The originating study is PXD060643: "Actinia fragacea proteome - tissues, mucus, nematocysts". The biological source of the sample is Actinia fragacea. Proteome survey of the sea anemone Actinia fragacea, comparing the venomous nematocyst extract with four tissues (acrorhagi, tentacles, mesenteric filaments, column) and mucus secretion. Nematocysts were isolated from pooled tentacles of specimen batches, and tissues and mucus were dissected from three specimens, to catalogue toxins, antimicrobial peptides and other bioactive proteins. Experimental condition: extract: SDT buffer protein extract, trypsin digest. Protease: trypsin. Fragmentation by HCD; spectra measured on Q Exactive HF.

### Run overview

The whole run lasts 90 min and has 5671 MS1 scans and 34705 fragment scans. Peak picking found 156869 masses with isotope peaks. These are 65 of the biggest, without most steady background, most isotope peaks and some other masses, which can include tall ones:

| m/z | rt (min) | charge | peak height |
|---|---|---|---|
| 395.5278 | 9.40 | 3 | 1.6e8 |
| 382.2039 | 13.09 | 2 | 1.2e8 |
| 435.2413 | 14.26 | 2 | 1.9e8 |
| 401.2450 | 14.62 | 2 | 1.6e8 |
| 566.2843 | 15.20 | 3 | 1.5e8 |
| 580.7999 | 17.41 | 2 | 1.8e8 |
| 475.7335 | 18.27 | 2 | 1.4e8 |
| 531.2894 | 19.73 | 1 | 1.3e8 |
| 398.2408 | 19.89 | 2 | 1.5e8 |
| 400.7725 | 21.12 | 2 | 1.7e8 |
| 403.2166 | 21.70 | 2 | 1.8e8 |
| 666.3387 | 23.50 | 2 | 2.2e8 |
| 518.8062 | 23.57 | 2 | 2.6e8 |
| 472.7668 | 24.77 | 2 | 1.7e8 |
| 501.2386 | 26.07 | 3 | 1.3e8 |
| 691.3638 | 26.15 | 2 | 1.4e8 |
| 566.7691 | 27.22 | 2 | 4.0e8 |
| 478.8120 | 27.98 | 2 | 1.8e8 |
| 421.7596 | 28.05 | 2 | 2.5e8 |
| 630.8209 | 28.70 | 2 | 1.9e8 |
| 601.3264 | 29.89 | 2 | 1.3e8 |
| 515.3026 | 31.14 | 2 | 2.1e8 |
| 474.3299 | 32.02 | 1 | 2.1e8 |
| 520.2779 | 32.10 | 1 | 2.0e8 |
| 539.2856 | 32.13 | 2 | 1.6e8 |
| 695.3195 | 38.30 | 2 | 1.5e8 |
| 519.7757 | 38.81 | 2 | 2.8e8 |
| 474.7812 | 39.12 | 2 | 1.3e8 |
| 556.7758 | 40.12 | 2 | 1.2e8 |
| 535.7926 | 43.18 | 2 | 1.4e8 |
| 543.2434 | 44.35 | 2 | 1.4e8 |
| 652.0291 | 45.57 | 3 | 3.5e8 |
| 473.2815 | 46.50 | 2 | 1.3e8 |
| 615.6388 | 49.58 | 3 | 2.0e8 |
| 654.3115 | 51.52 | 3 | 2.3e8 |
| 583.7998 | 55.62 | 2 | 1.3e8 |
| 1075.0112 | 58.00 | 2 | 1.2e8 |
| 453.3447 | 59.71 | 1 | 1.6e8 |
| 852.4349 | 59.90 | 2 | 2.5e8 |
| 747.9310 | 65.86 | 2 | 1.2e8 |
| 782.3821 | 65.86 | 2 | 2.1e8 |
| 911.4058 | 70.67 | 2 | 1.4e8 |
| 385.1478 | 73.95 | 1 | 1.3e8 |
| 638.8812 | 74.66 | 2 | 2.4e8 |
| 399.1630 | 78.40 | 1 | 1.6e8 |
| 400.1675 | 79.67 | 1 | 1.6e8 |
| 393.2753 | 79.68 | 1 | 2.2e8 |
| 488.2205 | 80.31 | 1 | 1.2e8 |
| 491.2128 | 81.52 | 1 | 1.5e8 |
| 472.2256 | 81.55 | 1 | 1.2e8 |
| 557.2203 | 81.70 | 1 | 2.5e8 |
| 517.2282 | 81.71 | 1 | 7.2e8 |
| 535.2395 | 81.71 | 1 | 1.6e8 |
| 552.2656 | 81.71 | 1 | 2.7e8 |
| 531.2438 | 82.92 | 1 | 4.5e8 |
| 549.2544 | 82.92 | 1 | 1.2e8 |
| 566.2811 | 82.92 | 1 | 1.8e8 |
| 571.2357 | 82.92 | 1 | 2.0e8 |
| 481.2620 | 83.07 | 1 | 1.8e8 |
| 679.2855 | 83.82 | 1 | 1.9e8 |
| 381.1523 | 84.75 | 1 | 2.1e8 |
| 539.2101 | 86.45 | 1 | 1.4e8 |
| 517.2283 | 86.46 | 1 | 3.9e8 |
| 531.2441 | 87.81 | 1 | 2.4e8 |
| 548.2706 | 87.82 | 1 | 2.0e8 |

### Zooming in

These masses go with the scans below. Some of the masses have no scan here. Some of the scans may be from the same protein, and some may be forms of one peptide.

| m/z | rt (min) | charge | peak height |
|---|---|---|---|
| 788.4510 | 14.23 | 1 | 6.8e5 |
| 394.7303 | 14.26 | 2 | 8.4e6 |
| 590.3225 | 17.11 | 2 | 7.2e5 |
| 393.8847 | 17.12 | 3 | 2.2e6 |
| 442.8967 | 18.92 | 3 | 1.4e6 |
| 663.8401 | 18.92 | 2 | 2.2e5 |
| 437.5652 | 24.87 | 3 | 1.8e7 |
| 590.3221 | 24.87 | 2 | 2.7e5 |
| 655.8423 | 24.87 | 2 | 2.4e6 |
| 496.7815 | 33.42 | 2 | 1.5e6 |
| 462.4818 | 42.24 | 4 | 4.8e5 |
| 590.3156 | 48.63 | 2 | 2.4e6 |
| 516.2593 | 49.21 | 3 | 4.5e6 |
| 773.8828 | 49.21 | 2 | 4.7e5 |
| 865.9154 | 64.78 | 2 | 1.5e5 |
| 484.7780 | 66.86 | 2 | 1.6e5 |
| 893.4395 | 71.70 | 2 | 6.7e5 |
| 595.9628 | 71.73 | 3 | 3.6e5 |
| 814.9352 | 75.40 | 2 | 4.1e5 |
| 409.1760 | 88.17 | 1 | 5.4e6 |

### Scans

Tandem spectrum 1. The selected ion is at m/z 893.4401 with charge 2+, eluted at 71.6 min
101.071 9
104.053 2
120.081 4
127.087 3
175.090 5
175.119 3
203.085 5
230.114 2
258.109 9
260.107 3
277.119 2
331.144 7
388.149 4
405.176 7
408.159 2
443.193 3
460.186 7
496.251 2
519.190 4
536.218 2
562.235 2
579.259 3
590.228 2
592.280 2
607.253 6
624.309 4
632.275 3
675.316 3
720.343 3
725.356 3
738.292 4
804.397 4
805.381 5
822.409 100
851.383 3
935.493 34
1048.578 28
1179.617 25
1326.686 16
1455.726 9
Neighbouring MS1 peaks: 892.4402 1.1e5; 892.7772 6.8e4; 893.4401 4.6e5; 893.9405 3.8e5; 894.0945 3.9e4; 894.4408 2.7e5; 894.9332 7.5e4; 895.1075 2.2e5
Peak labels: {"175.12": "y1 +R", "496.25": "y4 +SSF", "624.31": "y6 +GA", "725.36": "y7 +T", "822.41": "y8 +P", "935.49": "y9 +L", "1048.58": "y10 +L", "1179.62": "y11 +M", "1326.69": "y12 +F", "1455.73": "y13 +E", "203.09": "b2 +AM", "331.14": "b3 +Q", "460.19": "b4 +E", "607.25": "b5 +F", "738.29": "b6 +M", "851.38": "b7 +L", "804.40": "y8-H2O", "805.38": "y8-NH3", "590.23": "b5-NH3", "175.09": "a2", "579.26": "a5", "230.11": "int. TGA", "258.11": "int. QE", "260.11": "int. MQ", "277.12": "int. EF", "405.18": "int. QEF", "408.16": "int. EFM", "536.22": "int. MQEF", "101.07": "Q immonium", "104.05": "M immonium", "120.08": "F immonium"}
Candidates, best first:
1) AMQEFMLLPTGASSFR (99%)

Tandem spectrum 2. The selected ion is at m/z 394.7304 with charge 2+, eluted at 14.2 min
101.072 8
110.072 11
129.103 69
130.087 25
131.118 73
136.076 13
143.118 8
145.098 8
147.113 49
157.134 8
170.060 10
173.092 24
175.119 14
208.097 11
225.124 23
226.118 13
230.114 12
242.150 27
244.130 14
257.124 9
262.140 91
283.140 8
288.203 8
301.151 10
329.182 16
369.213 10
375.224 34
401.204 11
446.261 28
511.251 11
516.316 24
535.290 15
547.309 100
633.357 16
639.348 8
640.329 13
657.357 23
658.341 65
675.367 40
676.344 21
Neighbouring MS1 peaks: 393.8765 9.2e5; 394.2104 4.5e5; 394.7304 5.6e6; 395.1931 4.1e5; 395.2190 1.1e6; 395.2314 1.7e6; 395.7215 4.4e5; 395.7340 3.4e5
Peak labels: {"147.11": "y1 +K", "262.14": "y2 +D", "375.22": "y3 +I", "446.26": "y4 +A", "547.31": "y5 +T", "675.37": "y6 +Q", "242.15": "b2 +IQ", "129.10": "y1-H2O", "130.09": "y1-NH3", "244.13": "y2-H2O", "657.36": "y6-H2O", "658.34": "y6-NH3", "329.18": "y6-H2O(2+)", "225.12": "b2-NH3", "145.10": "int. TA-CO", "173.09": "int. TA", "230.11": "int. QT", "283.14": "int. QTA-H2O", "301.15": "int. QTA", "401.20": "int. TAID", "101.07": "Q immonium"}
Candidates, best first:
1) IQTAIDK (99%)

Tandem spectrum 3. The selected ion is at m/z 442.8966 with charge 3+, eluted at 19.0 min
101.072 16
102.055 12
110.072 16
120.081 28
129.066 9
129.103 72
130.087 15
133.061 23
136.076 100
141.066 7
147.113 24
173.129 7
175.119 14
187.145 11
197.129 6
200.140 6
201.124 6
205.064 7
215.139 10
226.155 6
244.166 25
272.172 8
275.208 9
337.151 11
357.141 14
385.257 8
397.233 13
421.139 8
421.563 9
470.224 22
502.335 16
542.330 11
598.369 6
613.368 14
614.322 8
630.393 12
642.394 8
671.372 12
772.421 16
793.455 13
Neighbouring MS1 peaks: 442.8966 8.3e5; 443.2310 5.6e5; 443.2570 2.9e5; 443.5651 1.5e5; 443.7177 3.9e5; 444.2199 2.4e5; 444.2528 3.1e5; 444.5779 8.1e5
Peak labels: {"147.11": "y1 +K", "275.21": "y2 +K", "502.34": "y4 +NL", "630.39": "y5 +Q", "793.46": "y6 +Y", "397.23": "y6(2+)", "205.06": "b2 +M[Oxidation]G", "421.14": "b4 +SE", "129.10": "y1-H2O", "130.09": "y1-NH3", "613.37": "y5-NH3", "141.07": "b2-CH4SO", "357.14": "b4-CH4SO", "470.22": "b5-CH4SO", "421.56": "precursor-CH4SO(3+)", "101.07": "Q immonium", "102.06": "E immonium", "136.08": "Y immonium"}
Candidates, best first:
1) M[Oxidation]GSEIYQNLKK (99%)

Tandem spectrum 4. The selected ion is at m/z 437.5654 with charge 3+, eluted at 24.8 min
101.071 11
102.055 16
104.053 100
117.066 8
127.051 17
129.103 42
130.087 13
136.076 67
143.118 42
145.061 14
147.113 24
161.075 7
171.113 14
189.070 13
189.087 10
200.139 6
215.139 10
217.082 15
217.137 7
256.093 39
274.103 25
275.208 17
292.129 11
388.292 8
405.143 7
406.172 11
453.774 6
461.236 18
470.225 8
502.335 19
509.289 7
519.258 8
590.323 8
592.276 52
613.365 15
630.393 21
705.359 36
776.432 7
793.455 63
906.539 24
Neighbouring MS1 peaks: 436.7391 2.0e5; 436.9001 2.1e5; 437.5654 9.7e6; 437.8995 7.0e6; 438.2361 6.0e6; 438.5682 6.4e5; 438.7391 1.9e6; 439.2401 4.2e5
Relative to scan 3, this peptide measures about 15.99 Da lighter. Recurring here: that scan's y1, y2, y4, y5 and y6. Shifted by that mass: that scan's b2 to 189.07, b4 to 405.14.
Peak labels: {"147.11": "y1 +K", "275.21": "y2 +K", "388.29": "y3 +L", "502.34": "y4 +N", "630.39": "y5 +Q", "793.46": "y6 +Y", "906.54": "y7 +I", "453.77": "y7(2+)", "590.32": "y10(2+) +GSE", "189.07": "b2 +MG", "405.14": "b4 +SE", "129.10": "y1-H2O", "130.09": "y1-NH3", "613.37": "y5-NH3", "776.43": "y6-NH3", "509.29": "y8-H2O(2+)", "161.08": "a2", "117.07": "int. GS-CO", "127.05": "int. GS-H2O", "145.06": "int. GS", "189.09": "int. SE-CO", "217.08": "int. SE", "256.09": "int. GSE-H2O", "274.10": "int. GSE", "292.13": "int. YQ", "406.17": "int. YQN", "519.26": "int. IYQN", "101.07": "Q immonium", "102.06": "E immonium", "104.05": "M immonium", "136.08": "Y immonium"}
Candidates, best first:
1) MGSEIYQNLKK (99%)

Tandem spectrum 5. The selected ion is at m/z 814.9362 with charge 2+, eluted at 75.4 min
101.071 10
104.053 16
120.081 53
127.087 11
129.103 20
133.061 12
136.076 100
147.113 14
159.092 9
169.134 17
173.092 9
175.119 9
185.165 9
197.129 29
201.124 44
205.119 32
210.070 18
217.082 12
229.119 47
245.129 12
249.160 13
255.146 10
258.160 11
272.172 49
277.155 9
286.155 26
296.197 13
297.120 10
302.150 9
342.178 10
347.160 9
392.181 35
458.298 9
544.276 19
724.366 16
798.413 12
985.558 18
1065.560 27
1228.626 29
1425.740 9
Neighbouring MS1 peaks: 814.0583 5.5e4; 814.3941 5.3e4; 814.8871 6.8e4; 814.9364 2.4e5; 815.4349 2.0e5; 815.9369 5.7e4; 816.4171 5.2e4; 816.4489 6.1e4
Peak labels: {"205.12": "y2 +VS", "229.12": "b2 +DI", "392.18": "b3 +Y", "1065.56": "b9", "1228.63": "b10 +Y", "544.28": "b5-H2O", "201.12": "a2", "169.13": "int. PV-CO", "197.13": "int. PV", "249.16": "int. IY-CO", "277.16": "int. IY", "296.20": "int. PVV", "120.08": "F immonium", "136.08": "Y immonium"}
Candidates, best first:
1) DIYLGFIKDYPVVS (65%)

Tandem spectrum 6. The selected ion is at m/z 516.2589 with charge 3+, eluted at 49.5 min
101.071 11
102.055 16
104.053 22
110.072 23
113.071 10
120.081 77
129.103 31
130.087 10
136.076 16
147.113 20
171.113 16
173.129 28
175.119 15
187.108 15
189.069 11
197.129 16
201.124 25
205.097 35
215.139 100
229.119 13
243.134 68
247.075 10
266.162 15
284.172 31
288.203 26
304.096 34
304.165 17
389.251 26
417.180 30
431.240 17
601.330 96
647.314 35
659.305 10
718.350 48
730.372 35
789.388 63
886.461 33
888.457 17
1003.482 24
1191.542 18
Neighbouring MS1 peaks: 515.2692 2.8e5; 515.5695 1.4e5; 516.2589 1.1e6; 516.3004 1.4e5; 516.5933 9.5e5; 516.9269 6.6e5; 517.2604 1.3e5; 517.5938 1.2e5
Peak labels: {"147.11": "y1 +K", "284.17": "y2 +H", "431.24": "y3 +F", "647.31": "y5 +SE", "718.35": "y6 +A", "789.39": "y7 +A", "888.46": "y8 +V", "1003.48": "y9 +D", "1191.54": "y11 +GM", "243.13": "b2 +IE", "659.31": "b6", "129.10": "y1-H2O", "130.09": "y1-NH3", "266.16": "y2-H2O", "215.14": "a2", "171.11": "int. IG", "189.07": "int. GM", "247.08": "int. MD", "304.10": "int. GMD", "417.18": "int. IGMD", "102.06": "E immonium", "104.05": "M immonium", "110.07": "H immonium", "120.08": "F immonium"}
Candidates, best first:
1) IEIGMDVAASEFHK (99%)

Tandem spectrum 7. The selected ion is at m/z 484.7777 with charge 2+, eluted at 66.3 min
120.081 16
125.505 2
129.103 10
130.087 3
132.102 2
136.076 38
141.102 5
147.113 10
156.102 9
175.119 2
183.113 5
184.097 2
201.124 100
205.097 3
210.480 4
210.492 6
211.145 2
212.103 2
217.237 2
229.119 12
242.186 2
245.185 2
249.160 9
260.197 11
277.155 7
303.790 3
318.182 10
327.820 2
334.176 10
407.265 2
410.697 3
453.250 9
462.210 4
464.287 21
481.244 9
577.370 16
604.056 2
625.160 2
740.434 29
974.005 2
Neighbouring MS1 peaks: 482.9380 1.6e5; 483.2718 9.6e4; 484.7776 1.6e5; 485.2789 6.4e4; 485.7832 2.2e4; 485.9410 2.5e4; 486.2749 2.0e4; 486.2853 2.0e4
Peak labels: {"147.11": "y1 +K", "260.20": "y2 +I", "407.27": "y3 +F", "464.29": "y4 +G", "577.37": "y5 +L", "740.43": "y6 +Y", "229.12": "b2 +DI", "129.10": "y1-H2O", "130.09": "y1-NH3", "242.19": "y2-H2O", "201.12": "a2", "205.10": "int. GF", "249.16": "int. IY-CO", "277.16": "int. IY", "318.18": "int. LGF", "334.18": "int. YLG", "481.24": "int. YLGF", "120.08": "F immonium", "136.08": "Y immonium"}
Candidates, best first:
1) DIYLGFIK (99%)

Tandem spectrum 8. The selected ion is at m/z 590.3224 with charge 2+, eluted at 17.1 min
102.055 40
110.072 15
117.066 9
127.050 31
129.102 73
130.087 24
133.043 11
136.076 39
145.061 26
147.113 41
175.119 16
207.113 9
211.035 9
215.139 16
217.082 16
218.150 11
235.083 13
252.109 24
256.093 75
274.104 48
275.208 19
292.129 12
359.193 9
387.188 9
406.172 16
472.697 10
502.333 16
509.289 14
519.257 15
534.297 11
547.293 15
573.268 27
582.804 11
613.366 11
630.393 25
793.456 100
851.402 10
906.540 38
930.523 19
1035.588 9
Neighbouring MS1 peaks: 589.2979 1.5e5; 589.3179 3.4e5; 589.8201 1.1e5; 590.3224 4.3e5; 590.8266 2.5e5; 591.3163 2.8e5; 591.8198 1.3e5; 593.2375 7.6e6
Relative to scan 4, this peptide measures about 131.04 Da lighter. Shared peaks include scan 4's y1, y2, y4, y5, y6 and y7. Moved by the same mass: that scan's b4 to 274.10 (b3 here).
Peak labels: {"147.11": "y1 +K", "275.21": "y2 +K", "502.33": "y4 +NL", "630.39": "y5 +Q", "793.46": "y6 +Y", "906.54": "y7 +I", "1035.59": "y8 +E", "145.06": "b2 +GS", "274.10": "b3 +E", "387.19": "b4 +I", "129.10": "y1-H2O", "130.09": "y1-NH3", "613.37": "y5-NH3", "509.29": "y8-H2O(2+)", "127.05": "b2-H2O", "256.09": "b3-H2O", "117.07": "a2", "359.19": "a4", "217.08": "int. SE", "292.13": "int. YQ", "406.17": "int. YQN", "519.26": "int. IYQN", "102.06": "E immonium", "136.08": "Y immonium"}
Candidates, best first:
1) GSEIYQNLKK (99%)

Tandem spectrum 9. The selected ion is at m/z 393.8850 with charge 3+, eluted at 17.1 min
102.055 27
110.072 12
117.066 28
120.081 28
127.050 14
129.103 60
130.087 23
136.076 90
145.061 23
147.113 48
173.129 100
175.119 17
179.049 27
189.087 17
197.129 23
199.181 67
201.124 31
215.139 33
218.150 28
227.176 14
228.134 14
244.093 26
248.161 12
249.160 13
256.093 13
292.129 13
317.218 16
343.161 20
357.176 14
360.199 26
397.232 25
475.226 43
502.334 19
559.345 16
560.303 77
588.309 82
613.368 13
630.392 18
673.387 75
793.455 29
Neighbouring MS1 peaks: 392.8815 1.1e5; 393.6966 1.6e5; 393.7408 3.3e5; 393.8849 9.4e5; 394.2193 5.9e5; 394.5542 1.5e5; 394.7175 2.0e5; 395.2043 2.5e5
The same neutral mass as scan 8, at another charge and at about the same time. The peaks in common include that scan's b2, y1, y4, y5 and y6.
Peak labels: {"147.11": "y1 +K", "502.33": "y4 +NLK", "630.39": "y5 +Q", "793.46": "y6 +Y", "397.23": "y6(2+)", "145.06": "b2 +GS", "129.10": "y1-H2O", "130.09": "y1-NH3", "613.37": "y5-NH3", "127.05": "b2-H2O", "256.09": "b3-H2O", "117.07": "a2", "102.06": "E immonium", "136.08": "Y immonium"}
Candidates, best first:
1) GSEIYQNLKK (99%)

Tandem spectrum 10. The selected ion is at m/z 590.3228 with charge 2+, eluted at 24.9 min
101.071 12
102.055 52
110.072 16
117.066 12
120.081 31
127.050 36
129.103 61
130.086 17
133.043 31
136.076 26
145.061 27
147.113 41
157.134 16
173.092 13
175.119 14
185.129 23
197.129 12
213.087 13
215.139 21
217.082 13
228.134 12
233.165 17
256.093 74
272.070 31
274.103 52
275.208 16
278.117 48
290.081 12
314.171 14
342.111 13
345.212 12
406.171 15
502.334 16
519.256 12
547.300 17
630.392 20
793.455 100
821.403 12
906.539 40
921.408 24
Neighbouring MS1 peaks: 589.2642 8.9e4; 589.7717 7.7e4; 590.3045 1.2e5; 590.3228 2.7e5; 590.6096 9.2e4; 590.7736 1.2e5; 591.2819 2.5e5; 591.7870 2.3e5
Same precursor as scan 8, but 8 min later. Recurring here: scan 8's b2, b3, y1, y2, y4, y5, y6 and y7.
Peak labels: {"147.11": "y1 +K", "275.21": "y2 +K", "502.33": "y4 +NL", "630.39": "y5 +Q", "793.46": "y6 +Y", "906.54": "y7 +I", "145.06": "b2 +GS", "274.10": "b3 +E", "129.10": "y1-H2O", "130.09": "y1-NH3", "127.05": "b2-H2O", "256.09": "b3-H2O", "117.07": "a2", "217.08": "int. SE", "228.13": "int. NL", "406.17": "int. YQN", "519.26": "int. IYQN", "101.07": "Q immonium", "102.06": "E immonium", "136.08": "Y immonium"}
Candidates, best first:
1) GSEIYQNLKK (99%)

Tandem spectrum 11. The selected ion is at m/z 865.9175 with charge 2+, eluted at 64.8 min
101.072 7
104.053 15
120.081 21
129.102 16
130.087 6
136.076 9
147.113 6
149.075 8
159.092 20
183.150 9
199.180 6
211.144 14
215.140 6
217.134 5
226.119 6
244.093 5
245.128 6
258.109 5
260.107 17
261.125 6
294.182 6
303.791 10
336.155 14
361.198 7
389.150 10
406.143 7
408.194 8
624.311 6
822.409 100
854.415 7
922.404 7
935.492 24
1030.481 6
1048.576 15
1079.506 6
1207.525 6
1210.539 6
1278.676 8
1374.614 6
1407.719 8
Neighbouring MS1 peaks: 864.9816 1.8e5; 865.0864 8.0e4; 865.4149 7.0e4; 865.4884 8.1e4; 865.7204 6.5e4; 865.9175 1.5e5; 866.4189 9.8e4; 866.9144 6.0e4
Against scan 1, this peptide measures about 55.05 Da lighter. Shared peaks include scan 1's y6, y8, y9 and y10.
Peak labels: {"624.31": "y6", "822.41": "y8 +PT", "935.49": "y9 +L", "1048.58": "y10 +L", "260.11": "b2 +MQ", "389.15": "b3 +E", "1278.68": "y12-CH4SO", "1407.72": "y13-CH4SO", "183.15": "int. LP-CO", "211.14": "int. LP", "258.11": "int. QE", "261.13": "int. M[Oxidation]L", "408.19": "int. FM[Oxidation]L", "101.07": "Q immonium", "104.05": "M immonium", "120.08": "F immonium"}
Candidates, best first:
1) MQEFM[Oxidation]LLPTGASSFR (90%)

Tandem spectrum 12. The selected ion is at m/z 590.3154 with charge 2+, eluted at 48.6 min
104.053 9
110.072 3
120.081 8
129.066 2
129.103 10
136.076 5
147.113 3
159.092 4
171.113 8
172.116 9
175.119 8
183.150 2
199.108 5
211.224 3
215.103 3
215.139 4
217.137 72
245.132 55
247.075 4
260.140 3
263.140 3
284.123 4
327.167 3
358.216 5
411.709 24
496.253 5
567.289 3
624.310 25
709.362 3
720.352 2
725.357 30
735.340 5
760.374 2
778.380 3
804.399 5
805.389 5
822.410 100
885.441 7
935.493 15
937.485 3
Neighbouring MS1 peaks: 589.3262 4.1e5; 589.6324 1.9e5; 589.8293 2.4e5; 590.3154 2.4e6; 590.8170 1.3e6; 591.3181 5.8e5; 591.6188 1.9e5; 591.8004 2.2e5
Compared with scan 1, the neutral mass is about 606.25 Da lighter. The peaks in common include that scan's y1, y4, y6, y7, y8 and y9. Moved by the same mass: that scan's b7 to 245.13 (b2 here).
Peak labels: {"175.12": "y1 +R", "496.25": "y4 +SSF", "567.29": "y5 +A", "624.31": "y6 +G", "725.36": "y7 +T", "822.41": "y8 +P", "411.71": "y8(2+)", "935.49": "y9 +L", "245.13": "b2 +ML", "358.22": "b3 +L", "804.40": "y8-H2O", "805.39": "y8-NH3", "217.14": "a2", "129.07": "int. GA", "171.11": "int. PT-CO", "199.11": "int. PT", "327.17": "int. PTGA", "104.05": "M immonium", "120.08": "F immonium"}
Candidates, best first:
1) MLLPTGASSFR (99%)

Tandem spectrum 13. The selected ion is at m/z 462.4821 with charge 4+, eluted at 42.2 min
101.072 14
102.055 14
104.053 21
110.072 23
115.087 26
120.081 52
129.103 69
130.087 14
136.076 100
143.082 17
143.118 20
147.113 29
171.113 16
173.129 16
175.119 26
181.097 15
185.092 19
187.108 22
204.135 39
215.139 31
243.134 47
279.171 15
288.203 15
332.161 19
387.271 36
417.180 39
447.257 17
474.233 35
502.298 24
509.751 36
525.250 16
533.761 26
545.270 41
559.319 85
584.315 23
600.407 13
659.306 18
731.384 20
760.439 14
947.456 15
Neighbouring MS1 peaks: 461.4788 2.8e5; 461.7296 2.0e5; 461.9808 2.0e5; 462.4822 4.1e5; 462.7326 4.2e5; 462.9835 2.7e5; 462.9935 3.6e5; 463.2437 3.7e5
Against scan 6, this peptide measures about 300.14 Da heavier. The peaks in common include scan 6's b2, b6 and y1. Moved by the same mass: scan 6's y2 to 584.32 (y5 here), y3 to 731.38 (y6 here), y5 to 947.46 (y8 here).
Peak labels: {"147.11": "y1 +K", "204.14": "y2 +G", "447.26": "y4 +KD", "584.32": "y5 +H", "731.38": "y6 +F", "947.46": "y8 +SE", "474.23": "y8(2+)", "509.75": "y9(2+) +A", "545.27": "y10(2+) +A", "243.13": "b2 +IE", "659.31": "b6", "129.10": "y1-H2O", "130.09": "y1-NH3", "187.11": "y2-NH3", "215.14": "a2", "115.09": "int. AA-CO", "143.08": "int. AA", "143.12": "int. IG-CO", "171.11": "int. IG", "417.18": "int. IGMD", "102.06": "E immonium", "104.05": "M immonium", "110.07": "H immonium", "120.08": "F immonium"}
Candidates, best first:
1) IEIGMDVAASEFHKDGK (99%)

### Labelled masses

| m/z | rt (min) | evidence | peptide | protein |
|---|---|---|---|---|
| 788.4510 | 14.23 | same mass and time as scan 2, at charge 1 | IQTAIDK | Enolase (A0A6P8I1G4) |
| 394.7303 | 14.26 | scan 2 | IQTAIDK | Enolase (A0A6P8I1G4) |
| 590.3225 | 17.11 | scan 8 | GSEIYQNLKK | Enolase (A0A6P8I1G4) |
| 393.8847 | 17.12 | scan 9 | GSEIYQNLKK | Enolase (A0A6P8I1G4) |
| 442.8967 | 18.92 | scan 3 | M[Oxidation]GSEIYQNLKK | Enolase (A0A6P8I1G4) |
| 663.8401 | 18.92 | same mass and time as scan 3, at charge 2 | M[Oxidation]GSEIYQNLKK | Enolase (A0A6P8I1G4) |
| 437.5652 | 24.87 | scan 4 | MGSEIYQNLKK | Enolase (A0A6P8I1G4) |
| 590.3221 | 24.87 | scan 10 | GSEIYQNLKK | Enolase (A0A6P8I1G4) |
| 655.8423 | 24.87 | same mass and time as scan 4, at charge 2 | MGSEIYQNLKK | Enolase (A0A6P8I1G4) |
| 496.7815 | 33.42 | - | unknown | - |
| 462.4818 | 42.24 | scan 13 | IEIGMDVAASEFHKDGK | Enolase (A0A6P8I1G4) |
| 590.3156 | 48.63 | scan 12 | MLLPTGASSFR | Enolase (A0A6P8I1G4) |
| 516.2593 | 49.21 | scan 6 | IEIGMDVAASEFHK | Enolase (A0A6P8I1G4) |
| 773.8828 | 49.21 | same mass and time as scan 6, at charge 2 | IEIGMDVAASEFHK | Enolase (A0A6P8I1G4) |
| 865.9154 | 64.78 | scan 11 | MQEFM[Oxidation]LLPTGASSFR | Enolase (A0A6P8I1G4) |
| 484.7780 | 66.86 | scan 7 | DIYLGFIK | Enolase (A0A6P8I1G4) |
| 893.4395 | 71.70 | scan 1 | AMQEFMLLPTGASSFR | Enolase (A0A6P8I1G4) |
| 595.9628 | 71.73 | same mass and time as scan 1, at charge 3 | AMQEFMLLPTGASSFR | Enolase (A0A6P8I1G4) |
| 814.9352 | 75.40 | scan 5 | DIYLGFIKDYPVVS (uncertain) | Enolase (A0A6P8I1G4), if the peptide is right |
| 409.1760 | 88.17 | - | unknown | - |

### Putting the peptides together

- Scans 1, 2, 3, 4, 6, 7, 8, 9, 10, 11, 12 and 13: 9 peptides of Enolase (LOC116297526, A0A6P8I1G4, Actinia tenebrosa). These scans cover residues 210-225, 230-240, 286-302, 325-332 and 375-381 of its 480 residues. Scan 5 may belong here too.